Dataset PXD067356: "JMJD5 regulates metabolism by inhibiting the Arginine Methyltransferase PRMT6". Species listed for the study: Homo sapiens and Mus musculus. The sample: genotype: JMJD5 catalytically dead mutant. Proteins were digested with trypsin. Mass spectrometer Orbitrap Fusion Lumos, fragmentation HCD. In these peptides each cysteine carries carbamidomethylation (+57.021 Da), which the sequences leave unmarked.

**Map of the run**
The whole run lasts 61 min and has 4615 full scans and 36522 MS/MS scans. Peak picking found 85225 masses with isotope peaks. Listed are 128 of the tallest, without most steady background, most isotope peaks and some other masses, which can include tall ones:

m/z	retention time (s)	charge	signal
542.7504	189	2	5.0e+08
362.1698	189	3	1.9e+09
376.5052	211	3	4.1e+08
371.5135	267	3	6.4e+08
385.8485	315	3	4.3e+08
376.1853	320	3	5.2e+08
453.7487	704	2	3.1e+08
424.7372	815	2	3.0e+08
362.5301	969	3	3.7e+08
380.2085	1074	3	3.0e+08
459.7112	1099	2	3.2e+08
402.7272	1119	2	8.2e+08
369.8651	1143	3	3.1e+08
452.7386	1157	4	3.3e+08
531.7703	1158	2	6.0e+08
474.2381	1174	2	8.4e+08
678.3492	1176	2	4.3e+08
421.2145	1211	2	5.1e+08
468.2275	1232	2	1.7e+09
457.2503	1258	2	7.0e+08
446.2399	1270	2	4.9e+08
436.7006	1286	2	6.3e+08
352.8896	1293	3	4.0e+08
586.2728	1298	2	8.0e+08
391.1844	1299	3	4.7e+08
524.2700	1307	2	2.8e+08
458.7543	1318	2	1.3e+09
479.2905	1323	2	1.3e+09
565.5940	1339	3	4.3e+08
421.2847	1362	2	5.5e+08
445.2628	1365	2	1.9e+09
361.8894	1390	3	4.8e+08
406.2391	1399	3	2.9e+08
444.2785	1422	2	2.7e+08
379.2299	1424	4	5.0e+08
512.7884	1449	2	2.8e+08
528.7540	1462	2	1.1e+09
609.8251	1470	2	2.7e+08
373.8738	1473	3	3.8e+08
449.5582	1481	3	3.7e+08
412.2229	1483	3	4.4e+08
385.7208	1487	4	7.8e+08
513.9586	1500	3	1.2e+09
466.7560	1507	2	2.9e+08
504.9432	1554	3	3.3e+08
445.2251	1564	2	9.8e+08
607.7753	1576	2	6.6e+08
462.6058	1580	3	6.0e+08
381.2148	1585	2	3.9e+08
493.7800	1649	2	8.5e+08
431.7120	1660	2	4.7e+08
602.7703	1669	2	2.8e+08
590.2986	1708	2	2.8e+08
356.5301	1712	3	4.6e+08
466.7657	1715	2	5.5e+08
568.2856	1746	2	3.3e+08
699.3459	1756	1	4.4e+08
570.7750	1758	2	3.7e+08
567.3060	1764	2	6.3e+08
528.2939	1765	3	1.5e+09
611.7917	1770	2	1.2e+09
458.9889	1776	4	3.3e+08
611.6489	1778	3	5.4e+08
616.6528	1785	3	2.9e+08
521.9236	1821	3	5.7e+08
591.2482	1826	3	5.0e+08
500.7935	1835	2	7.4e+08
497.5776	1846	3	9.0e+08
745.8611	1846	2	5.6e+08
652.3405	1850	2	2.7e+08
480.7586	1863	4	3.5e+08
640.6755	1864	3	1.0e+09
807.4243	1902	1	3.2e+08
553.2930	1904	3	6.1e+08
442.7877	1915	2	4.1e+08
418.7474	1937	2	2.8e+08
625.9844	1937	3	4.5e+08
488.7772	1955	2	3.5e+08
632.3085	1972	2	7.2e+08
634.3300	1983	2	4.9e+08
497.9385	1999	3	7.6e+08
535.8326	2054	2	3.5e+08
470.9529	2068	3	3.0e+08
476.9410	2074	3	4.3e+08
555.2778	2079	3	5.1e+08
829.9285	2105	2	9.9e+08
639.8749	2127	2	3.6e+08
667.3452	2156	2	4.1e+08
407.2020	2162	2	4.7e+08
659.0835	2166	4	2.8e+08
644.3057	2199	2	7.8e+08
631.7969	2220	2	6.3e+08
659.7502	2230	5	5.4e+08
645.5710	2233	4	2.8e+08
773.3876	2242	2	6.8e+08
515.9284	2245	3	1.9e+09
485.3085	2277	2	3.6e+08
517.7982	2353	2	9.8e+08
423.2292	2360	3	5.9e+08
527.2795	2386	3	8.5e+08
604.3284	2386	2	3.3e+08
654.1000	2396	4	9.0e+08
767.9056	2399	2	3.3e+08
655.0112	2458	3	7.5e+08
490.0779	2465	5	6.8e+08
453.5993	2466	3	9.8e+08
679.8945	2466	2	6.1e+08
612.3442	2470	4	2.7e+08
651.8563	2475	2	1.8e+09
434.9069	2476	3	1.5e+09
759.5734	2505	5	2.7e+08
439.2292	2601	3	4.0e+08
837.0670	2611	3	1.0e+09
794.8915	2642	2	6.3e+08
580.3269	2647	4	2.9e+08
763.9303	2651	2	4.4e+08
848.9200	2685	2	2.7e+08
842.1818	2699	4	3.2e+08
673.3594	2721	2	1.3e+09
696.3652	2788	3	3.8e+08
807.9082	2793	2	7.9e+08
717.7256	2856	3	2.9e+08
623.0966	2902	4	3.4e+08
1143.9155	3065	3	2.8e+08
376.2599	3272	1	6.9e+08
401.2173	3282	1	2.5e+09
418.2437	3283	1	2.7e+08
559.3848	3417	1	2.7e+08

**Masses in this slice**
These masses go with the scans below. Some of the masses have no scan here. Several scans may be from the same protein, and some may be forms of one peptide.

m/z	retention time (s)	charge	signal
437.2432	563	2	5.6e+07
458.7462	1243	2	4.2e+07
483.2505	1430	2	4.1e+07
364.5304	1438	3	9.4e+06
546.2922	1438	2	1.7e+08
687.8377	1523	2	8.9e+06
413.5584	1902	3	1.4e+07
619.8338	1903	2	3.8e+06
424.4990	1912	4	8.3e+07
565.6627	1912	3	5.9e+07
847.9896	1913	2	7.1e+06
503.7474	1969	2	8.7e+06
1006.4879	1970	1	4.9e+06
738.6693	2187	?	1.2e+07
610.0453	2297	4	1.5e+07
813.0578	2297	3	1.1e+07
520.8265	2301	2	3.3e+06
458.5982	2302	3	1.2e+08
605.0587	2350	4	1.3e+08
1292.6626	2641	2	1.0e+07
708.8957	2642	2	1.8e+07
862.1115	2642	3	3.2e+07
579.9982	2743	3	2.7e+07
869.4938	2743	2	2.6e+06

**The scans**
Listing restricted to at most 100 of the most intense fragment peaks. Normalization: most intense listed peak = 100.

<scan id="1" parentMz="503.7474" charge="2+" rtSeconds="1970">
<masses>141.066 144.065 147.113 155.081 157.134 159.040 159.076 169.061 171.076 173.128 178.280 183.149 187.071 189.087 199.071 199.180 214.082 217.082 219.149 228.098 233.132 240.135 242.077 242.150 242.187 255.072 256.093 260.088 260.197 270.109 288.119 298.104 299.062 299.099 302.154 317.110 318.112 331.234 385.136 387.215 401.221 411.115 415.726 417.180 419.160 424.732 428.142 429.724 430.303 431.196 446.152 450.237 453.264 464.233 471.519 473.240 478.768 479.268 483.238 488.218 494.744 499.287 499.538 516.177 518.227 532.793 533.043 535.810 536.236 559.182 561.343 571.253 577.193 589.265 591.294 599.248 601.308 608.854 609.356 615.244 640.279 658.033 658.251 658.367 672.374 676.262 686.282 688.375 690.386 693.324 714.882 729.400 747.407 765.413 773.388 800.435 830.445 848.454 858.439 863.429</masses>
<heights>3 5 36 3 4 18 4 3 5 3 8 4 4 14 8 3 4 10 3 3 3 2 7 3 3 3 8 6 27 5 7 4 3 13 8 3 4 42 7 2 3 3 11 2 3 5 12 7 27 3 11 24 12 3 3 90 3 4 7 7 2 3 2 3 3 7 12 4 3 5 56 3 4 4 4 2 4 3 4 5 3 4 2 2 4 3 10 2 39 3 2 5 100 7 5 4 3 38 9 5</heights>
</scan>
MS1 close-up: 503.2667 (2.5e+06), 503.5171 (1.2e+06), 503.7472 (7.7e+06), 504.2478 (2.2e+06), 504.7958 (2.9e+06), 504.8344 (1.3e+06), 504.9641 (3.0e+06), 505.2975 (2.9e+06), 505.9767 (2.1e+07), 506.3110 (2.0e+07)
Candidates:
- [Carbamyl]-DTGEMVALK [probable, 85%]
- something else [unlikely, 15%]
Source protein: Cyclin-dependent kinase 13 (CDK13, Q14004)
Fragment assignments:
147.113  y(1)+
260.197  y(2)+
331.234  y(3)+
430.303  y(4)+
561.343  y(5)+
690.386  y(6)+
747.407  y(7)+
848.454  y(8)+
424.732  y(8)++
159.040  b(1)+
260.088  b(2)+
317.110  b(3)+
446.152  b(4)+
577.193  b(5)+
676.262  b(6)+
242.187  y(2)-H2O+
672.374  y(6)-H2O+
729.400  y(7)-H2O+
830.445  y(8)-H2O+
415.726  y(8)-H2O++
242.077  b(2)-H2O+
299.099  b(3)-H2O+
428.142  b(4)-H2O+
559.182  b(5)-H2O+
658.251  b(6)-H2O+
494.744  prec-H2O++
141.066  TG-H2O internal
159.076  TG internal
169.061  GE-H2O internal
187.071  GE internal
270.109  TGE-H2O internal
288.119  TGE internal
302.154  MVA internal
318.112  GEM internal
417.180  GEMV internal
419.160  TGEM internal
431.196  EMVA internal

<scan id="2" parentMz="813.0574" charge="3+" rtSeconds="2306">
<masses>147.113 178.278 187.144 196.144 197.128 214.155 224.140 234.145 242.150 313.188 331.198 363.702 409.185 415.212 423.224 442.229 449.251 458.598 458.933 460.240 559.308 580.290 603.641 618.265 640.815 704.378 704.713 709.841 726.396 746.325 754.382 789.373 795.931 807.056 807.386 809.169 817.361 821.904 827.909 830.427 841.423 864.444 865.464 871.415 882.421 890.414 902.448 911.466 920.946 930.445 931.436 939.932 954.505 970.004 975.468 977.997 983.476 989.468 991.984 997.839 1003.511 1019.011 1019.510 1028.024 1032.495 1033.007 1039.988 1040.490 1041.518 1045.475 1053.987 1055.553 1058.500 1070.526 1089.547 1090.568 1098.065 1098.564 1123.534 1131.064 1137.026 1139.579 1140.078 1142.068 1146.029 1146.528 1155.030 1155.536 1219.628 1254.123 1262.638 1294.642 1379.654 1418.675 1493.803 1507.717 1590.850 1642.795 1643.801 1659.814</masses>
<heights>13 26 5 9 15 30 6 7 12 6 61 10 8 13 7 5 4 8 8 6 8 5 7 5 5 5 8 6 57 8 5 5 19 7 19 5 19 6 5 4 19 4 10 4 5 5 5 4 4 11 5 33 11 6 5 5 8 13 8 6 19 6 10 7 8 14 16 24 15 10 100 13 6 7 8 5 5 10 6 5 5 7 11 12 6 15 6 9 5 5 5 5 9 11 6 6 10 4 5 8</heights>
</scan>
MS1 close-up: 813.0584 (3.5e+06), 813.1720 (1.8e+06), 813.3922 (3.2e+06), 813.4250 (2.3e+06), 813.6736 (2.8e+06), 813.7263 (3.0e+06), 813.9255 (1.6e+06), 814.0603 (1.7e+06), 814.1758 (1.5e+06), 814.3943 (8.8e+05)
Candidates:
- RCTAEQALQCEFLRDVEPSK [confident, 99%]
Source protein: Cyclin-dependent kinase 13 (CDK13, Q14004)
Fragment assignments:
147.113  y(1)+
234.145  y(2)+
331.198  y(3)+
460.240  y(4)+
559.308  y(5)+
830.427  y(7)+
1219.628  y(10)+
1379.654  y(11)+
1507.717  y(12)+
618.265  b(5)+
746.325  b(6)+
817.361  b(7)+
409.185  b(7)++
930.445  b(8)+
1058.500  b(9)+
882.421  b(14)++
939.932  b(15)++
989.468  b(16)++
1053.987  b(17)++
1146.029  b(19)++
313.188  y(3)-H2O+
442.229  y(4)-H2O+
1040.490  b(9)-H2O+
1045.475  b(17)-NH3++
1137.026  b(19)-H2O++
902.448  a(8)+
807.056  prec-H2O+++
807.386  prec-NH3+++
1146.528  b(19)++ 13C

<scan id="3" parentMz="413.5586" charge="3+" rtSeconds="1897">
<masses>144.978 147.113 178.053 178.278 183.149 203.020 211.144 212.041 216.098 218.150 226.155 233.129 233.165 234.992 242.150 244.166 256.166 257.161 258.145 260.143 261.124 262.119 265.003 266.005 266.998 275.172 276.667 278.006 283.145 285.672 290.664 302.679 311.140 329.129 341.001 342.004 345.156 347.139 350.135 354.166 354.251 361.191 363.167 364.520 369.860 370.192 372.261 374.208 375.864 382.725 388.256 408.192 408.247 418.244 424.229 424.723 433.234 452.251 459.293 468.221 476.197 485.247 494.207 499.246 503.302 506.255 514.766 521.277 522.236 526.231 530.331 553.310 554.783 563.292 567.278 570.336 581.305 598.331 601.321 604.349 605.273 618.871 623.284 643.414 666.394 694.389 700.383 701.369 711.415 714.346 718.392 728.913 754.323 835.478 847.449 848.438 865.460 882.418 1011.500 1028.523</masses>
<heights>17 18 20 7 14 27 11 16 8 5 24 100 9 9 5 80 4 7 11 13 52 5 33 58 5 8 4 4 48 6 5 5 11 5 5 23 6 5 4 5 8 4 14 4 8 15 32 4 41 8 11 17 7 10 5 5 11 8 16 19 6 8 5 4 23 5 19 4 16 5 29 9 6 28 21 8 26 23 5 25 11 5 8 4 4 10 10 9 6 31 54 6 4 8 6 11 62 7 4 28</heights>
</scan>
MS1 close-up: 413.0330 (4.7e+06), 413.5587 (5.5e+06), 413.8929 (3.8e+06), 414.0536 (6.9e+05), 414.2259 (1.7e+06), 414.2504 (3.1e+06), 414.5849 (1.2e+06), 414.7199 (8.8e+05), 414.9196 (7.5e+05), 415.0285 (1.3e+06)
Candidates:
- LPYFNTMKPK [confident, 99%]
Source protein: Cyclin-dependent kinase 13 (CDK13, Q14004) (or a close relative)
Fragment assignments:
147.113  y(1)+
244.166  y(2)+
372.261  y(3)+
503.302  y(4)+
604.349  y(5)+
302.679  y(5)++
718.392  y(6)+
865.460  y(7)+
433.234  y(7)++
1028.523  y(8)+
514.766  y(8)++
563.292  y(9)++
375.864  y(9)+++
211.144  b(2)+
374.208  b(3)+
521.277  b(4)+
226.155  y(2)-H2O+
354.251  y(3)-H2O+
700.383  y(6)-H2O+
701.369  y(6)-NH3+
847.449  y(7)-H2O+
848.438  y(7)-NH3+
424.229  y(7)-H2O++
424.723  y(7)-NH3++
1011.500  y(8)-NH3+
506.255  y(8)-NH3++
554.783  y(9)-NH3++
183.149  a(2)+
329.129  NTM-H2O internal
345.156  FNT-H2O internal
347.139  NTM internal
361.191  TMK internal
363.167  FNT internal
408.192  PYF internal
494.207  FNTM internal
522.236  PYFN internal
526.231  YFNT internal
623.284  PYFNT internal
754.323  PYFNTM internal
Likely interfering peptide: QARELLAALQK, charge 3, m/z 414.25; its peaks: y(2)+ 275.172, y(3)+ 388.256, y(4)+ 459.293, b(4)+ 485.247, y(5)+ 530.331, b(5)+ 598.331, y(6)+ 643.414, b(6)+ 711.415

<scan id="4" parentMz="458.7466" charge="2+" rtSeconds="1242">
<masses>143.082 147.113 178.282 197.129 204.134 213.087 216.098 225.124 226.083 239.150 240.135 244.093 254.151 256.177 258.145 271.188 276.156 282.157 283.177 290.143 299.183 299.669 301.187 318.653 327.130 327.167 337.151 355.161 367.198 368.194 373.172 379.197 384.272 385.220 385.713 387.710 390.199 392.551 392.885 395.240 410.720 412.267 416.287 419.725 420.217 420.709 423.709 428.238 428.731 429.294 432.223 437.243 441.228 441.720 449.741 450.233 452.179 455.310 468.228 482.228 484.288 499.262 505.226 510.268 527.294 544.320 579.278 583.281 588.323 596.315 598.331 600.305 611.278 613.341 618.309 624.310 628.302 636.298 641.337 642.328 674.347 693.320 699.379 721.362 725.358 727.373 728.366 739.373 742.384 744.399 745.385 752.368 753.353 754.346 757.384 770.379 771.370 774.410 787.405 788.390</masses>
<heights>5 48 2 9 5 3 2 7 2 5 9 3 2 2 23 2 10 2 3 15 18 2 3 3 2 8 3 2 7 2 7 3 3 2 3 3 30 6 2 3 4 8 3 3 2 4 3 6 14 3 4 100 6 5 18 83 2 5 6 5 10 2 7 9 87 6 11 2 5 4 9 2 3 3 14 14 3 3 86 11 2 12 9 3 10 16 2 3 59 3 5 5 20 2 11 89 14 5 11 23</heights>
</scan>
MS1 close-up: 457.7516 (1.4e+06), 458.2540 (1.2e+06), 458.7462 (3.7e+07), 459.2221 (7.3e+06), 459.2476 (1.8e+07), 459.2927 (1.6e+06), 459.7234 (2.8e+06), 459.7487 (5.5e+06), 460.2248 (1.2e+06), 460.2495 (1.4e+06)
Candidates:
- [Carbamyl]-VRLDNEK [probable, 90%]
Source protein: Cyclin-dependent kinase 13 (CDK13, Q14004) (or a close relative)
Fragment assignments:
147.113  y(1)+
276.156  y(2)+
390.199  y(3)+
505.226  y(4)+
618.309  y(5)+
774.410  y(6)+
387.710  y(6)++
143.082  b(1)+
299.183  b(2)+
412.267  b(3)+
527.294  b(4)+
641.337  b(5)+
770.379  b(6)+
258.145  y(2)-H2O+
373.172  y(3)-NH3+
600.305  y(5)-H2O+
757.384  y(6)-NH3+
379.197  y(6)-NH3++
282.157  b(2)-NH3+
395.240  b(3)-NH3+
510.268  b(4)-NH3+
624.310  b(5)-NH3+
752.368  b(6)-H2O+
753.353  b(6)-NH3+
271.188  a(2)+
384.272  a(3)+
613.341  a(5)+
742.384  a(6)+
449.741  prec-H2O++
450.233  prec-NH3++
216.098  NE-CO internal
226.083  NE-H2O internal
244.093  NE internal
385.220  RLD internal
499.262  RLDN internal

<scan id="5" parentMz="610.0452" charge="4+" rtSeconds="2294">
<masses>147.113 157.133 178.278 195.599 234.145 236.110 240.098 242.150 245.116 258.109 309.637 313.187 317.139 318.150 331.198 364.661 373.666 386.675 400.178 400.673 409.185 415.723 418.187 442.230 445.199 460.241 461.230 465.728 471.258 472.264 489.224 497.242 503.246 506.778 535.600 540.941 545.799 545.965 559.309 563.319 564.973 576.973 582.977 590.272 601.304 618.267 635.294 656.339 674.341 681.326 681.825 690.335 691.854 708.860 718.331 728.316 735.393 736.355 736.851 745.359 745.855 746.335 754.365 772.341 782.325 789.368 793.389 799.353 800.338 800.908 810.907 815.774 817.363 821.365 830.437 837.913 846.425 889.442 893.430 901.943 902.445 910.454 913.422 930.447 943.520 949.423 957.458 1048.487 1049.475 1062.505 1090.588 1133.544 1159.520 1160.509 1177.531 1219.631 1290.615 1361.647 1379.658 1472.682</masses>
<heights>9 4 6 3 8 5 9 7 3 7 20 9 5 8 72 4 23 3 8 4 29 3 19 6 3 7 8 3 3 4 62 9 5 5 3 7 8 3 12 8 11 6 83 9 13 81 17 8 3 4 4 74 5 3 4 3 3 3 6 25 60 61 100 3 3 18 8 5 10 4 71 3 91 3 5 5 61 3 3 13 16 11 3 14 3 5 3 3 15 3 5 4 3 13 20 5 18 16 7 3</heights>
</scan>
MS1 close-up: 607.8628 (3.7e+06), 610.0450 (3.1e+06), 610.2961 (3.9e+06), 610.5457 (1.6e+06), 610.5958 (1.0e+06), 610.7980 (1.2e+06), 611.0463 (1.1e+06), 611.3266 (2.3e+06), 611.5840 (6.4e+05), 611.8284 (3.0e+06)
The same neutral mass as scan 2, at another charge and at about the same time. Shared peaks include that scan's y(1)+, y(2)+, y(3)+, y(4)+, y(5)+, y(7)+, y(10)+ and y(11)+.
Candidates:
- RCTAEQALQCEFLRDVEPSK [confident, 99%]
Source protein: Cyclin-dependent kinase 13 (CDK13, Q14004)
Fragment assignments:
147.113  y(1)+
234.145  y(2)+
331.198  y(3)+
460.241  y(4)+
559.309  y(5)+
674.341  y(6)+
830.437  y(7)+
415.723  y(7)++
943.520  y(8)+
472.264  y(8)++
1090.588  y(9)+
545.799  y(9)++
1219.631  y(10)+
1379.658  y(11)+
690.335  y(11)++
754.365  y(12)++
503.246  y(12)+++
810.907  y(13)++
540.941  y(13)+++
846.425  y(14)++
910.454  y(15)++
317.139  b(2)+
418.187  b(3)+
489.224  b(4)+
245.116  b(4)++
618.267  b(5)+
309.637  b(5)++
373.666  b(6)++
817.363  b(7)+
409.185  b(7)++
930.447  b(8)+
465.728  b(8)++
313.187  y(3)-H2O+
442.230  y(4)-H2O+
1361.647  y(11)-H2O+
681.326  y(11)-H2O++
681.825  y(11)-NH3++
745.359  y(12)-H2O++
745.855  y(12)-NH3++
837.913  y(14)-NH3++
901.943  y(15)-NH3++
400.178  b(3)-H2O+
236.110  b(4)-H2O++
728.316  b(6)-H2O+
364.661  b(6)-H2O++
799.353  b(7)-H2O+
800.338  b(7)-NH3+
400.673  b(7)-NH3++
913.422  b(8)-NH3+
461.230  a(4)+
590.272  a(5)+
789.368  a(7)+
240.098  EQ-H2O internal
242.150  LQ internal
258.109  EQ internal
902.445  y(15)-NH3++ 13C

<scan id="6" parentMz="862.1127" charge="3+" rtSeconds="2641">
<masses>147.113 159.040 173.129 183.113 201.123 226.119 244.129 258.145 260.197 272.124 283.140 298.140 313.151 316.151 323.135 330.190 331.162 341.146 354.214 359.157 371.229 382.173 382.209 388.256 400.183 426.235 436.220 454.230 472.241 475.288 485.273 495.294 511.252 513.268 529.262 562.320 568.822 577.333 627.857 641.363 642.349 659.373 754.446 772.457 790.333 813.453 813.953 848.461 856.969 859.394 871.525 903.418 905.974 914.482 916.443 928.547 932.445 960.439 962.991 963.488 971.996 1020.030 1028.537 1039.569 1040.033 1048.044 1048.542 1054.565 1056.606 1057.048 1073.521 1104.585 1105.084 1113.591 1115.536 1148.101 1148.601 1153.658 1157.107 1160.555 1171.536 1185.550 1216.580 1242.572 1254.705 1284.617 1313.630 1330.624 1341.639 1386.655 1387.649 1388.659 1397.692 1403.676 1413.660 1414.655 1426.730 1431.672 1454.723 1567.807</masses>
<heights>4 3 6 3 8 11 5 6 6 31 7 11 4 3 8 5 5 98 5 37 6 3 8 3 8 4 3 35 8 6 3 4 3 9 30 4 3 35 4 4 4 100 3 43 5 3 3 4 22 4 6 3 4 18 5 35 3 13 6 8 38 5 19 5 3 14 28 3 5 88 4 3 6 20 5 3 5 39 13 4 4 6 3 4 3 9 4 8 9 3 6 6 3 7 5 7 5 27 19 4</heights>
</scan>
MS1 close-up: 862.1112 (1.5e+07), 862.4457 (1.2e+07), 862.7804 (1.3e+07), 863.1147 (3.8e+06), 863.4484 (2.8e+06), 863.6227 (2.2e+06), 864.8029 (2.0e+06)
Candidates:
- [Carbamyl]-DLSLGLDDSRTNTPQGVLPSSQLK [probable, 85%]
- something else [unlikely, 15%]
Source protein: Cyclin-dependent kinase 13 (CDK13, Q14004)
Fragment assignments:
147.113  y(1)+
260.197  y(2)+
388.256  y(3)+
475.288  y(4)+
562.320  y(5)+
659.373  y(6)+
330.190  y(6)++
772.457  y(7)+
871.525  y(8)+
928.547  y(9)+
1056.606  y(10)+
1153.658  y(11)+
577.333  y(11)++
1254.705  y(12)+
627.857  y(12)++
813.453  y(15)++
856.969  y(16)++
914.482  y(17)++
971.996  y(18)++
1028.537  y(19)++
1057.048  y(20)++
1113.591  y(21)++
1157.107  y(22)++
159.040  b(1)+
272.124  b(2)+
359.157  b(3)+
472.241  b(4)+
529.262  b(5)+
642.349  b(6)+
1115.536  b(10)+
1216.580  b(11)+
1330.624  b(12)+
1431.672  b(13)+
963.488  b(18)++
371.229  y(3)-NH3+
641.363  y(6)-H2O+
754.446  y(7)-H2O+
568.822  y(11)-NH3++
848.461  y(16)-NH3++
905.974  y(17)-NH3++
962.991  y(18)-H2O++
1020.030  y(19)-NH3++
1048.044  y(20)-H2O++
1048.542  y(20)-NH3++
1104.585  y(21)-H2O++
1105.084  y(21)-NH3++
1148.101  y(22)-H2O++
1148.601  y(22)-NH3++
341.146  b(3)-H2O+
454.230  b(4)-H2O+
511.252  b(5)-H2O+
1413.660  b(13)-H2O+
1414.655  b(13)-NH3+
244.129  a(2)+
331.162  a(3)+
1403.676  a(13)+
173.129  LS-CO internal
183.113  LS-H2O internal
201.123  LS internal
226.119  PQ internal
258.145  SLG internal
283.140  PQG internal
313.151  NTP internal
382.209  PQGV internal
400.183  PSSQ internal
495.294  PQGVL internal
513.268  PSSQL internal
813.953  y(15)++ 13C

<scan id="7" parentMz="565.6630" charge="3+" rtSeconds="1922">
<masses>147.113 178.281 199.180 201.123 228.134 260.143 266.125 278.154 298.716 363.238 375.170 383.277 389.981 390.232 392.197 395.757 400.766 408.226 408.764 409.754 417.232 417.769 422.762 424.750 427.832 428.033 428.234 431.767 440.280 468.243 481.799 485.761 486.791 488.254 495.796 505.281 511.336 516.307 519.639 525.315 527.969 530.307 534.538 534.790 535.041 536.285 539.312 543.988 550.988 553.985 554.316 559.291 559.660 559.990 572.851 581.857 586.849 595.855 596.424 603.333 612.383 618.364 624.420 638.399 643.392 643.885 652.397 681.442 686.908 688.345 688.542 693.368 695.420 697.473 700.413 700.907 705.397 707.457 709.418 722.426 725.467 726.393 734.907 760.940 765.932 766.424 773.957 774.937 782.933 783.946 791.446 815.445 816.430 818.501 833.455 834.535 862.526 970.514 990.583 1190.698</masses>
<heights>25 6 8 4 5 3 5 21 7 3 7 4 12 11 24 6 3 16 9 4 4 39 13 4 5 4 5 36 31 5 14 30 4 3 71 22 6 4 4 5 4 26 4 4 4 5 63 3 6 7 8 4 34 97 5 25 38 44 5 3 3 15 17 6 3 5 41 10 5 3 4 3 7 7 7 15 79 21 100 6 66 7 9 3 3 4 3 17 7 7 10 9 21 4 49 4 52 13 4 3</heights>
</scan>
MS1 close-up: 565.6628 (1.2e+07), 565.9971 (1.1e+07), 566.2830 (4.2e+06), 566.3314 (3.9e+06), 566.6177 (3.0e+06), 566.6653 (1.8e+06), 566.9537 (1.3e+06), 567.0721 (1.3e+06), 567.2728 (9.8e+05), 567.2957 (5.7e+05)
Candidates:
- ILRQLTHQSIINMK [confident, 99%]
Source protein: Cyclin-dependent kinase 13 (CDK13, Q14004)
Fragment assignments:
147.113  y(1)+
278.154  y(2)+
392.197  y(3)+
505.281  y(4)+
618.364  y(5)+
705.397  y(6)+
833.455  y(7)+
417.232  y(7)++
970.514  y(8)+
485.761  y(8)++
536.285  y(9)++
734.907  y(12)++
791.446  y(13)++
527.969  y(13)+++
383.277  b(3)+
511.336  b(4)+
624.420  b(5)+
725.467  b(6)+
363.238  b(6)++
862.526  b(7)+
431.767  b(7)++
990.583  b(8)+
495.796  b(8)++
539.312  b(9)++
1190.698  b(10)+
595.855  b(10)++
652.397  b(11)++
709.418  b(12)++
774.937  b(13)++
260.143  y(2)-H2O+
375.170  y(3)-NH3+
488.254  y(4)-NH3+
815.445  y(7)-H2O+
816.430  y(7)-NH3+
408.226  y(7)-H2O++
726.393  y(12)-NH3++
782.933  y(13)-NH3++
707.457  b(6)-H2O+
422.762  b(7)-H2O++
486.791  b(8)-H2O++
530.307  b(9)-H2O++
586.849  b(10)-H2O++
643.392  b(11)-H2O++
643.885  b(11)-NH3++
700.413  b(12)-H2O++
700.907  b(12)-NH3++
765.932  b(13)-H2O++
766.424  b(13)-NH3++
199.180  a(2)+
596.424  a(5)+
697.473  a(6)+
834.535  a(7)+
559.660  prec-H2O+++
559.990  prec-NH3+++
201.123  SI internal
228.134  IN internal
266.125  HQ internal

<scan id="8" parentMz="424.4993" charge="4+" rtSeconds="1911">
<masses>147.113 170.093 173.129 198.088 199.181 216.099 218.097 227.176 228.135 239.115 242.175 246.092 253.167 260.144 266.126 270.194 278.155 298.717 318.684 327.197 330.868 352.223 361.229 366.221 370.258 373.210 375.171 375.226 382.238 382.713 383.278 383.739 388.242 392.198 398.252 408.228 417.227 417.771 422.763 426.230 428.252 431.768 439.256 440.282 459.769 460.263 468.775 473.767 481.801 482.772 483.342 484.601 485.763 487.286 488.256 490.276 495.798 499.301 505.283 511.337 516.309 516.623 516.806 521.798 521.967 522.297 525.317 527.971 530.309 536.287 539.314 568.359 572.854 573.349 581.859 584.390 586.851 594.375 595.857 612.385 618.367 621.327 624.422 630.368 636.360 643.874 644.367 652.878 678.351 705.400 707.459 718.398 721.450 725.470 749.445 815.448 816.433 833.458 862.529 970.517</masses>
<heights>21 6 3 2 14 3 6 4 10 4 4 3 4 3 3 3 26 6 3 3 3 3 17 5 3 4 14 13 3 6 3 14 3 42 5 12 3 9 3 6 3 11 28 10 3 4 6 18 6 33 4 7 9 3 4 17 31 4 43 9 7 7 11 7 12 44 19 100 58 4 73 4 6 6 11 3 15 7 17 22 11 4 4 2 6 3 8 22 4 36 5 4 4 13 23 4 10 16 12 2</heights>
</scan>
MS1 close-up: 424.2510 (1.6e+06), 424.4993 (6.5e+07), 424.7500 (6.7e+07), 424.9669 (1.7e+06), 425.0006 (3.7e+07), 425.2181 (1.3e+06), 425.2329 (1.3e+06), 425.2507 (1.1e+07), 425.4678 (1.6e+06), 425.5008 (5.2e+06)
The same neutral mass as scan 7, at another charge and at about the same time. Recurring here: scan 7's y(4)+, y(5)+, y(6)+, y(7)+, y(8)+, y(8)++, y(9)++ and y(13)+++.
Candidates:
- ILRQLTHQSIINMK [confident, 99%]
Source protein: Cyclin-dependent kinase 13 (CDK13, Q14004)
Fragment assignments:
147.113  y(1)+
278.155  y(2)+
392.198  y(3)+
505.283  y(4)+
618.367  y(5)+
705.400  y(6)+
833.458  y(7)+
970.517  y(8)+
485.763  y(8)++
536.287  y(9)++
490.276  y(12)+++
527.971  y(13)+++
227.176  b(2)+
383.278  b(3)+
511.337  b(4)+
624.422  b(5)+
725.470  b(6)+
862.529  b(7)+
431.768  b(7)++
495.798  b(8)++
330.868  b(8)+++
539.314  b(9)++
595.857  b(10)++
260.144  y(2)-H2O+
375.171  y(3)-NH3+
488.256  y(4)-NH3+
815.448  y(7)-H2O+
816.433  y(7)-NH3+
408.228  y(7)-H2O++
707.459  b(6)-H2O+
422.763  b(7)-H2O++
487.286  b(8)-NH3++
530.309  b(9)-H2O++
586.851  b(10)-H2O++
199.181  a(2)+
483.342  a(4)+
198.088  QS-H2O internal
216.099  QS internal
218.097  NM-CO internal
228.135  IN internal
239.115  TH internal
246.092  NM internal
266.126  HQ internal
270.194  LR internal
398.252  LRQ internal
428.252  SIIN internal
499.301  RQLT internal

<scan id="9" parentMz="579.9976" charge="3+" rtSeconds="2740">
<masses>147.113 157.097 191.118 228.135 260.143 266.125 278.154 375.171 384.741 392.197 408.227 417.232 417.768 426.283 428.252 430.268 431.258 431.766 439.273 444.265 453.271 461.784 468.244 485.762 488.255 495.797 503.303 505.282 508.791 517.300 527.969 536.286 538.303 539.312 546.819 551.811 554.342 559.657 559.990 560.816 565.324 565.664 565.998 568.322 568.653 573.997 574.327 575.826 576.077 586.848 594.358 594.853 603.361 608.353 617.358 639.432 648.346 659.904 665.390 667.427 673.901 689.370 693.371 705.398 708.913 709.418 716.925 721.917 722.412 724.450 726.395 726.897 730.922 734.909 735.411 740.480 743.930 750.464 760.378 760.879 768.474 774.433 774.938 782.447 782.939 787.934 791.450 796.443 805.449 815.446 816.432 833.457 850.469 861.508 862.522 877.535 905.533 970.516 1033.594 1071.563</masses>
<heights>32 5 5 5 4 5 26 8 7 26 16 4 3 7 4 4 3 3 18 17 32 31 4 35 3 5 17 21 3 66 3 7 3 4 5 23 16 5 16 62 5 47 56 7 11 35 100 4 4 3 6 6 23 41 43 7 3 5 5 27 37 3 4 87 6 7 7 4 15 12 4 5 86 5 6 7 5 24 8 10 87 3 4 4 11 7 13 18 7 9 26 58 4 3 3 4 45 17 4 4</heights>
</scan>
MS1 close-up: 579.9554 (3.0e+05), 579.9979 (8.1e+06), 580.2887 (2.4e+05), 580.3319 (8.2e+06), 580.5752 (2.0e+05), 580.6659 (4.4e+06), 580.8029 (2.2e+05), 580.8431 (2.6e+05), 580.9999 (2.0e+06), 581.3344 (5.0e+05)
Compared with scan 8, the neutral mass is about 43.00 Da heavier. Recurring here: scan 8's y(3)+, y(4)+, y(6)+, y(7)+, y(8)+, y(8)++, y(9)++ and y(13)+++. Moved by the same mass: scan 8's b(3)+ to 426.283, b(4)+ to 554.342, b(5)+ to 667.427, b(6)+ to 768.474, b(7)+ to 905.533.
Candidates:
- [Carbamyl]-ILRQLTHQSIINMK [probable, 85%]
- something else [unlikely, 15%]
Source protein: Cyclin-dependent kinase 13 (CDK13, Q14004)
Fragment assignments:
147.113  y(1)+
278.154  y(2)+
392.197  y(3)+
505.282  y(4)+
705.398  y(6)+
833.457  y(7)+
417.232  y(7)++
970.516  y(8)+
485.762  y(8)++
1071.563  y(9)+
536.286  y(9)++
734.909  y(12)++
791.450  y(13)++
527.969  y(13)+++
157.097  b(1)+
426.283  b(3)+
554.342  b(4)+
667.427  b(5)+
768.474  b(6)+
384.741  b(6)++
905.533  b(7)+
453.271  b(7)++
1033.594  b(8)+
517.300  b(8)++
560.816  b(9)++
617.358  b(10)++
673.901  b(11)++
730.922  b(12)++
796.443  b(13)++
260.143  y(2)-H2O+
375.171  y(3)-NH3+
488.255  y(4)-NH3+
815.446  y(7)-H2O+
816.432  y(7)-NH3+
408.227  y(7)-H2O++
648.346  y(11)-NH3++
726.395  y(12)-NH3++
782.447  y(13)-H2O++
782.939  y(13)-NH3++
750.464  b(6)-H2O+
444.265  b(7)-H2O++
508.791  b(8)-NH3++
551.811  b(9)-H2O++
608.353  b(10)-H2O++
665.390  b(11)-NH3++
721.917  b(12)-H2O++
722.412  b(12)-NH3++
787.934  b(13)-NH3++
639.432  a(5)+
740.480  a(6)+
877.535  a(7)+
573.997  prec-H2O+++
574.327  prec-NH3+++
228.135  IN internal
266.125  HQ internal
428.252  SIIN internal
726.897  y(12)-NH3++ 13C
735.411  y(12)++ 13C

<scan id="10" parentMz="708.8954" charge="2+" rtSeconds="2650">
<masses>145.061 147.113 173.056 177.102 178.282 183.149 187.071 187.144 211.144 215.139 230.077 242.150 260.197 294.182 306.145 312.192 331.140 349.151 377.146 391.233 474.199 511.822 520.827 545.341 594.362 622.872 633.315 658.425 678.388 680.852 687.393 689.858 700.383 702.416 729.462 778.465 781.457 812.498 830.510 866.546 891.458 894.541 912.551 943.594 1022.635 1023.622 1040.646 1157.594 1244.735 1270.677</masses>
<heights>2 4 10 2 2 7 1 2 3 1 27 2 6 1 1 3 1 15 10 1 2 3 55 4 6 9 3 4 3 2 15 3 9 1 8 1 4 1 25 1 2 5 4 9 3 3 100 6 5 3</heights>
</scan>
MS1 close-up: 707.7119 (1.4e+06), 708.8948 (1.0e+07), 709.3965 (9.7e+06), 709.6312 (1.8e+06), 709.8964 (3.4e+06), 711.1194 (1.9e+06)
Candidates:
- [Carbamyl]-EGFPITAIREIK [likely, 80%]
- [Carbamyl]-EGFPITALREIK [unlikely, 10%]
I/L variants: identical fragment masses.
Source protein: Cyclin-dependent kinase 13 (CDK13, Q14004) (or a close relative)
Fragment assignments, taking the likeliest candidate:
147.113  y(1)+
260.197  y(2)+
545.341  y(4)+
658.425  y(5)+
729.462  y(6)+
830.510  y(7)+
943.594  y(8)+
1040.646  y(9)+
520.827  y(9)++
594.362  y(10)++
1244.735  y(11)+
622.872  y(11)++
173.056  b(1)+
230.077  b(2)+
377.146  b(3)+
474.199  b(4)+
1157.594  b(10)+
1270.677  b(11)+
812.498  y(7)-H2O+
1022.635  y(9)-H2O+
1023.622  y(9)-NH3+
511.822  y(9)-H2O++
145.061  a(1)+
349.151  a(3)+
700.383  prec-NH3++
183.149  PI-CO internal
187.144  IT-CO internal
211.144  PI internal
215.139  IT internal
294.182  PIT-H2O internal
312.192  PIT internal

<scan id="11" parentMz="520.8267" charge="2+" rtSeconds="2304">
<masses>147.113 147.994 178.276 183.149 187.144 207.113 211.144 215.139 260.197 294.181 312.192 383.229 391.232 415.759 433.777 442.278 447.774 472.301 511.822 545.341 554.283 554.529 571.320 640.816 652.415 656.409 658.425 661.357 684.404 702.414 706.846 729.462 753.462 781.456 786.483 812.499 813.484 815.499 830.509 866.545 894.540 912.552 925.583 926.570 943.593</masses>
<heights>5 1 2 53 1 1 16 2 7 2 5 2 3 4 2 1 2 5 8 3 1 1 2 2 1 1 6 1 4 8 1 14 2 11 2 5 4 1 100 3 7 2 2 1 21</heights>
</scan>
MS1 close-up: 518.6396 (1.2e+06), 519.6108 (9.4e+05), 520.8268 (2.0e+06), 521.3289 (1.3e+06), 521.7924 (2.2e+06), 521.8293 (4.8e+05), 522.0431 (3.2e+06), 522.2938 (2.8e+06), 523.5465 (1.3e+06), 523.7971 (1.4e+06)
Candidates:
- PITAIREIK [probable, 85%]
- PITALREIK [unlikely, 10%]
I/L variants: identical fragment masses.
Source protein: Cyclin-dependent kinase 13 (CDK13, Q14004) (or a close relative)
Fragment assignments, taking the likeliest candidate:
147.113  y(1)+
260.197  y(2)+
545.341  y(4)+
658.425  y(5)+
729.462  y(6)+
830.509  y(7)+
415.759  y(7)++
943.593  y(8)+
472.301  y(8)++
211.144  b(2)+
312.192  b(3)+
383.229  b(4)+
652.415  b(6)+
781.456  b(7)+
391.232  b(7)++
894.540  b(8)+
447.774  b(8)++
812.499  y(7)-H2O+
813.484  y(7)-NH3+
925.583  y(8)-H2O+
926.570  y(8)-NH3+
294.181  b(3)-H2O+
183.149  a(2)+
753.462  a(7)+
866.545  a(8)+
511.822  prec-H2O++
187.144  IT-CO internal
215.139  IT internal
442.278  TAIR internal

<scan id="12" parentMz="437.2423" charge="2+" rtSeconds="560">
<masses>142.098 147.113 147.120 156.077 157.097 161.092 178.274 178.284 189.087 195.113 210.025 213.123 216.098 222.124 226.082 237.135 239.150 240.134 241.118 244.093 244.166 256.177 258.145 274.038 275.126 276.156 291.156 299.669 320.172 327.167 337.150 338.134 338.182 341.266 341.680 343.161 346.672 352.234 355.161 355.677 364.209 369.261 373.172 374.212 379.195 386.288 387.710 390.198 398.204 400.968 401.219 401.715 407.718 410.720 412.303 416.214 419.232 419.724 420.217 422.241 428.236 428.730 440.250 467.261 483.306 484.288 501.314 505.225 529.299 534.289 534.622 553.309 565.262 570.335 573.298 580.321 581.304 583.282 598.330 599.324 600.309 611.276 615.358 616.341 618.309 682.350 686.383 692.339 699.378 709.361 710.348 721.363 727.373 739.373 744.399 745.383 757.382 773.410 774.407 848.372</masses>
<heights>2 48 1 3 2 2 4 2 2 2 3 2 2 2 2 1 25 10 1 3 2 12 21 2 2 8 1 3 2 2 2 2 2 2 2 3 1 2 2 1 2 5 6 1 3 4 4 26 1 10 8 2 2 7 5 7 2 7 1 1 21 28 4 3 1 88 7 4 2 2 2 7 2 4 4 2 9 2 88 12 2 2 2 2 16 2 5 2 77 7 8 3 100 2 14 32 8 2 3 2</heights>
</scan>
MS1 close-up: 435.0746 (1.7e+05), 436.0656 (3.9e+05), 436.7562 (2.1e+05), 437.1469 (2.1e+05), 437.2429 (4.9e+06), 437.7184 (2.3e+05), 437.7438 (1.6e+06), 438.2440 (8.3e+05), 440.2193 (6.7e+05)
Relative to scan 4, the neutral mass is about 43.01 Da lighter. Recurring here: that scan's y(1)+, y(2)+, y(3)+, y(4)+, y(5)+, y(6)+ and y(6)++. Moved by the same mass: that scan's b(2)+ to 256.177, b(3)+ to 369.261, b(4)+ to 484.288, b(5)+ to 598.330, b(6)+ to 727.373.
Candidates:
- VRLDNEK [confident, 99%]
Source protein: Cyclin-dependent kinase 13 (CDK13, Q14004) (or a close relative)
Fragment assignments:
147.113  y(1)+
276.156  y(2)+
390.198  y(3)+
505.225  y(4)+
618.309  y(5)+
774.407  y(6)+
387.710  y(6)++
256.177  b(2)+
369.261  b(3)+
484.288  b(4)+
598.330  b(5)+
299.669  b(5)++
727.373  b(6)+
258.145  y(2)-H2O+
373.172  y(3)-NH3+
757.382  y(6)-NH3+
379.195  y(6)-NH3++
239.150  b(2)-NH3+
352.234  b(3)-NH3+
467.261  b(4)-NH3+
580.321  b(5)-H2O+
581.304  b(5)-NH3+
291.156  b(5)-NH3++
709.361  b(6)-H2O+
710.348  b(6)-NH3+
355.677  b(6)-NH3++
341.266  a(3)+
570.335  a(5)+
699.378  a(6)+
428.236  prec-H2O++
428.730  prec-NH3++
216.098  NE-CO internal
226.082  NE-H2O internal
244.093  NE internal
343.161  LDN internal

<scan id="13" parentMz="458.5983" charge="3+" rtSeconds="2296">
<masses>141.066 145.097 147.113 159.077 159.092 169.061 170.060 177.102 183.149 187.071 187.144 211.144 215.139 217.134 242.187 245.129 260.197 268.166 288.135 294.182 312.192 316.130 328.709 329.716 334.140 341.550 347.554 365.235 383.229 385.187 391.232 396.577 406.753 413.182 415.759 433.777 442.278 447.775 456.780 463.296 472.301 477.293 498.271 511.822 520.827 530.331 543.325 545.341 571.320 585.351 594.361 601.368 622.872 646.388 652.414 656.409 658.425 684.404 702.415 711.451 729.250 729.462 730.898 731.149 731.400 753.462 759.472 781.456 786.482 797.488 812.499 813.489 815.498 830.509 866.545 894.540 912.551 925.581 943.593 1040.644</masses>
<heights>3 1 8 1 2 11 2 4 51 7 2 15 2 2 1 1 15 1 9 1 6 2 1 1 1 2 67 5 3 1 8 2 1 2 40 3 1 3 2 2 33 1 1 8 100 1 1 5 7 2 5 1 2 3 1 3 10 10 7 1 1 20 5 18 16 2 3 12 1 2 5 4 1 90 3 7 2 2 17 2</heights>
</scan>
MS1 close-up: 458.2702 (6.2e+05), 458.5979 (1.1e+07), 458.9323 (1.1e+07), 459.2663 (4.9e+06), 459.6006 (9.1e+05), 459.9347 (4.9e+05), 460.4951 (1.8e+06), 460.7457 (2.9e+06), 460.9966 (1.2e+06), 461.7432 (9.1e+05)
Candidates:
- EGFPITALREIK [possible, 50%]
- EGFPITAIREIK [possible, 50%]
I/L variants: identical fragment masses.
Source protein: Cyclin-dependent kinase 13 (CDK13, Q14004) (or a close relative)
Fragment assignments, taking the likeliest candidate:
147.113  y(1)+
260.197  y(2)+
545.341  y(4)+
658.425  y(5)+
329.716  y(5)++
729.462  y(6)+
365.235  y(6)++
830.509  y(7)+
415.759  y(7)++
943.593  y(8)+
472.301  y(8)++
1040.644  y(9)+
520.827  y(9)++
347.554  y(9)+++
594.361  y(10)++
396.577  y(10)+++
622.872  y(11)++
187.071  b(2)+
334.140  b(3)+
242.187  y(2)-H2O+
711.451  y(6)-H2O+
812.499  y(7)-H2O+
813.489  y(7)-NH3+
406.753  y(7)-H2O++
925.581  y(8)-H2O+
463.296  y(8)-H2O++
511.822  y(9)-H2O++
585.351  y(10)-H2O++
169.061  b(2)-H2O+
316.130  b(3)-H2O+
413.182  b(4)-H2O+
159.077  a(2)+
183.149  PI-CO internal
187.144  IT-CO internal
211.144  PI internal
215.139  IT internal
217.134  FP-CO internal
245.129  FP internal
294.182  PIT-H2O internal
312.192  PIT internal
383.229  PITA internal
442.278  TALR internal
652.414  PITALR internal

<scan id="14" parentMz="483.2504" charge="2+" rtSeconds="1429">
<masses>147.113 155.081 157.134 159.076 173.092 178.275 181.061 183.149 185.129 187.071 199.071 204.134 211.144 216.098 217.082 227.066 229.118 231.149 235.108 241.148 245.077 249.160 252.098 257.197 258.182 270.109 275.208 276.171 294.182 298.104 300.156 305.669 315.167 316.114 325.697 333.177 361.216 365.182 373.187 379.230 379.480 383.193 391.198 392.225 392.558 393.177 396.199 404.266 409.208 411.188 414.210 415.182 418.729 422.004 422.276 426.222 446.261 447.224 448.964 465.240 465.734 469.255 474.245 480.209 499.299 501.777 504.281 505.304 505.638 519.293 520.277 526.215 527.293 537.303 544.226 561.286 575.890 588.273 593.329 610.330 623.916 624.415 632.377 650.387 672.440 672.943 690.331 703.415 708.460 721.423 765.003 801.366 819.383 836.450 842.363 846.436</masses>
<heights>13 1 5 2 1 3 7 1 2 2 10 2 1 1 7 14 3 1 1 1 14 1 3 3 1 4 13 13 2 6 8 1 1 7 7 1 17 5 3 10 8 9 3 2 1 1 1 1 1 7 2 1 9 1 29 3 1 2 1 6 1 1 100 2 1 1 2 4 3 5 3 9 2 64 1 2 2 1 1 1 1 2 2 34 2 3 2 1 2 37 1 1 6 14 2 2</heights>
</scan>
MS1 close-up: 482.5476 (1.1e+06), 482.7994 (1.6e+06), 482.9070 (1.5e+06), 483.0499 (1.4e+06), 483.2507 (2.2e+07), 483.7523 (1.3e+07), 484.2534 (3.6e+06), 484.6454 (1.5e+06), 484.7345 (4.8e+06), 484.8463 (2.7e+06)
Candidates:
- EDALDFKK [confident, 99%]
Source protein: Cyclin-dependent kinase 13 (CDK13, Q14004)
Fragment assignments:
147.113  y(1)+
275.208  y(2)+
422.276  y(3)+
537.303  y(4)+
650.387  y(5)+
325.697  y(5)++
721.423  y(6)+
361.216  y(6)++
836.450  y(7)+
418.729  y(7)++
245.077  b(2)+
316.114  b(3)+
544.226  b(5)+
819.383  b(7)+
257.197  y(2)-H2O+
258.182  y(2)-NH3+
404.266  y(3)-H2O+
519.293  y(4)-H2O+
520.277  y(4)-NH3+
632.377  y(5)-H2O+
703.415  y(6)-H2O+
227.066  b(2)-H2O+
298.104  b(3)-H2O+
411.188  b(4)-H2O+
526.215  b(5)-H2O+
217.082  a(2)+
474.245  prec-H2O++
157.134  AL-CO internal
159.076  DA-CO internal
185.129  AL internal
187.071  DA internal
229.118  LD internal
276.171  FK internal
300.156  DAL internal
391.198  DFK internal
415.182  DALD internal
447.224  ALDF internal
504.281  LDFK internal

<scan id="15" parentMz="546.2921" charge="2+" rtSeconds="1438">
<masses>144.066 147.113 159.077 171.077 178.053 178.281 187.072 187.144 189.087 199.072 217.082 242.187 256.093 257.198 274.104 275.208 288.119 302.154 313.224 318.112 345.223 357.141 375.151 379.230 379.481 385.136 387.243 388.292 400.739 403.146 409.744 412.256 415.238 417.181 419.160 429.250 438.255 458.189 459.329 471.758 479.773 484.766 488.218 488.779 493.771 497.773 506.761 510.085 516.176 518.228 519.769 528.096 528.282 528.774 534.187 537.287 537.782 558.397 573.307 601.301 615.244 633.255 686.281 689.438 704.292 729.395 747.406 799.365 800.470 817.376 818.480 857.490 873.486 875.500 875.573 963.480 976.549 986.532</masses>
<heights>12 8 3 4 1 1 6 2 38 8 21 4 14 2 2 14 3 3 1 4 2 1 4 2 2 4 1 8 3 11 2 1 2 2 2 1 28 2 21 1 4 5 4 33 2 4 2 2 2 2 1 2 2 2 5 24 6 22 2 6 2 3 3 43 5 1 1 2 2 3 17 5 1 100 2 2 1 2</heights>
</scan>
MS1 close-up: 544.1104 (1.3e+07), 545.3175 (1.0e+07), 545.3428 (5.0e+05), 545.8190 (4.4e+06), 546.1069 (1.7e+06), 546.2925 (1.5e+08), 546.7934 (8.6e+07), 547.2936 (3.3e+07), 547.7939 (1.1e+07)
Candidates:
- DTGEMVALKK [confident, 99%]
Source protein: Cyclin-dependent kinase 13 (CDK13, Q14004)
Fragment assignments:
147.113  y(1)+
275.208  y(2)+
388.292  y(3)+
459.329  y(4)+
558.397  y(5)+
689.438  y(6)+
345.223  y(6)++
818.480  y(7)+
409.744  y(7)++
875.500  y(8)+
438.255  y(8)++
976.549  y(9)+
488.779  y(9)++
217.082  b(2)+
274.104  b(3)+
403.146  b(4)+
534.187  b(5)+
633.255  b(6)+
704.292  b(7)+
817.376  b(8)+
257.198  y(2)-H2O+
800.470  y(7)-H2O+
400.739  y(7)-H2O++
857.490  y(8)-H2O+
429.250  y(8)-H2O++
479.773  y(9)-H2O++
199.072  b(2)-H2O+
256.093  b(3)-H2O+
385.136  b(4)-H2O+
516.176  b(5)-H2O+
615.244  b(6)-H2O+
686.281  b(7)-H2O+
799.365  b(8)-H2O+
189.087  a(2)+
375.151  a(4)+
537.287  prec-H2O++
537.782  prec-NH3++
159.077  TG internal
187.072  GE internal
242.187  LK internal
288.119  TGE internal
302.154  MVA internal
313.224  ALK internal
318.112  GEM internal
415.238  MVAL internal
417.181  GEMV internal
419.160  TGEM internal

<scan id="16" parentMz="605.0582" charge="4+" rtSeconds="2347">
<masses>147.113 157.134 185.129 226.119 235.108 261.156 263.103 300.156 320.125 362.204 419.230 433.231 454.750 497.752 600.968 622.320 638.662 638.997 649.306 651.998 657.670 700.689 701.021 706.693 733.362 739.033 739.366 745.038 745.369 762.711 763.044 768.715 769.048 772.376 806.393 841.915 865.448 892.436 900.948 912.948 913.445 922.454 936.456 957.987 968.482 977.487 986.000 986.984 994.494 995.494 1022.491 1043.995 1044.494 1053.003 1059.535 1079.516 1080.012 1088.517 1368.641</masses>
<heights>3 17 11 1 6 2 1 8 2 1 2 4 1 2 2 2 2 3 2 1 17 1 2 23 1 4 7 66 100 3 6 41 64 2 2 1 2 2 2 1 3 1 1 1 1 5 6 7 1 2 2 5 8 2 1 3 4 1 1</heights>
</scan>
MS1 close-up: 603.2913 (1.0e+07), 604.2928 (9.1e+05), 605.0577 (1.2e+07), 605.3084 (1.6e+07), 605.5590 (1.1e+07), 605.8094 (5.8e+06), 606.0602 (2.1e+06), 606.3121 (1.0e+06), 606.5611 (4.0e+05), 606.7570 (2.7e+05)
Candidates:
- LADFGLARLYSSEESRPYTNK [confident, 99%]
Source protein: Cyclin-dependent kinase 13 (CDK13, Q14004)
Fragment assignments:
147.113  y(1)+
261.156  y(2)+
362.204  y(3)+
622.320  y(5)+
865.448  y(7)+
433.231  y(7)++
994.494  y(8)+
497.752  y(8)++
649.306  y(11)++
900.948  y(15)++
600.968  y(15)+++
638.662  y(16)+++
986.000  y(17)++
657.670  y(17)+++
1059.535  y(18)++
706.693  y(18)+++
745.038  y(19)+++
768.715  y(20)+++
185.129  b(2)+
300.156  b(3)+
892.436  y(15)-NH3++
157.134  a(2)+
235.108  DF-CO internal
263.103  DF internal
320.125  DFG internal
638.997  y(16)+++ 13C
745.369  y(19)+++ 13C
769.048  y(20)+++ 13C
995.494  y(8)+ 13C

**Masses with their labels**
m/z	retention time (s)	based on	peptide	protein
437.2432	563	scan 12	VRLDNEK	CDK13 (or a close relative)
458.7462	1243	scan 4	[Carbamyl]-VRLDNEK	CDK13 (or a close relative)
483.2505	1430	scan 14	EDALDFKK	CDK13
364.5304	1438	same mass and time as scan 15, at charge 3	DTGEMVALKK	CDK13
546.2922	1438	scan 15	DTGEMVALKK	CDK13
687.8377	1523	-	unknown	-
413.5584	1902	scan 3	LPYFNTMKPK	CDK13 (or a close relative)
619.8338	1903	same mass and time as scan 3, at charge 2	LPYFNTMKPK	CDK13 (or a close relative)
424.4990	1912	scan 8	ILRQLTHQSIINMK	CDK13
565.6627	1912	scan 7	ILRQLTHQSIINMK	CDK13
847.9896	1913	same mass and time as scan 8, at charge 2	ILRQLTHQSIINMK	CDK13
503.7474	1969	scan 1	[Carbamyl]-DTGEMVALK	CDK13
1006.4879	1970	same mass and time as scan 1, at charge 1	[Carbamyl]-DTGEMVALK	CDK13
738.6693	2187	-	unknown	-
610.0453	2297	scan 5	RCTAEQALQCEFLRDVEPSK	CDK13
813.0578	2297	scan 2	RCTAEQALQCEFLRDVEPSK	CDK13
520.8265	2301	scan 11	PITAIREIK	CDK13 (or a close relative)
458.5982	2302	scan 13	EGFPITALREIK (I or L uncertain)	CDK13 (or a close relative)
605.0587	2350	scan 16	LADFGLARLYSSEESRPYTNK	CDK13
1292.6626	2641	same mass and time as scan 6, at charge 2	[Carbamyl]-DLSLGLDDSRTNTPQGVLPSSQLK	CDK13
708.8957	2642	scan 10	[Carbamyl]-EGFPITAIREIK (I or L uncertain)	CDK13 (or a close relative)
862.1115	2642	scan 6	[Carbamyl]-DLSLGLDDSRTNTPQGVLPSSQLK	CDK13
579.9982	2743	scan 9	[Carbamyl]-ILRQLTHQSIINMK	CDK13
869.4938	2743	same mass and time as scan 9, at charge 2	[Carbamyl]-ILRQLTHQSIINMK	CDK13

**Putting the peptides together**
- Scans 1, 2, 3, 4, 5, 6, 7, 8, 9, 10, 11, 12, 13, 14, 15 and 16: 12 peptides of Cyclin-dependent kinase 13 (CDK13, Q14004). These scans cover residues 726-768, 775-782, 853-873, 944-953, 986-1005 and 1046-1069 of its 1512 residues. 5 of the peptides could also come from a close relative.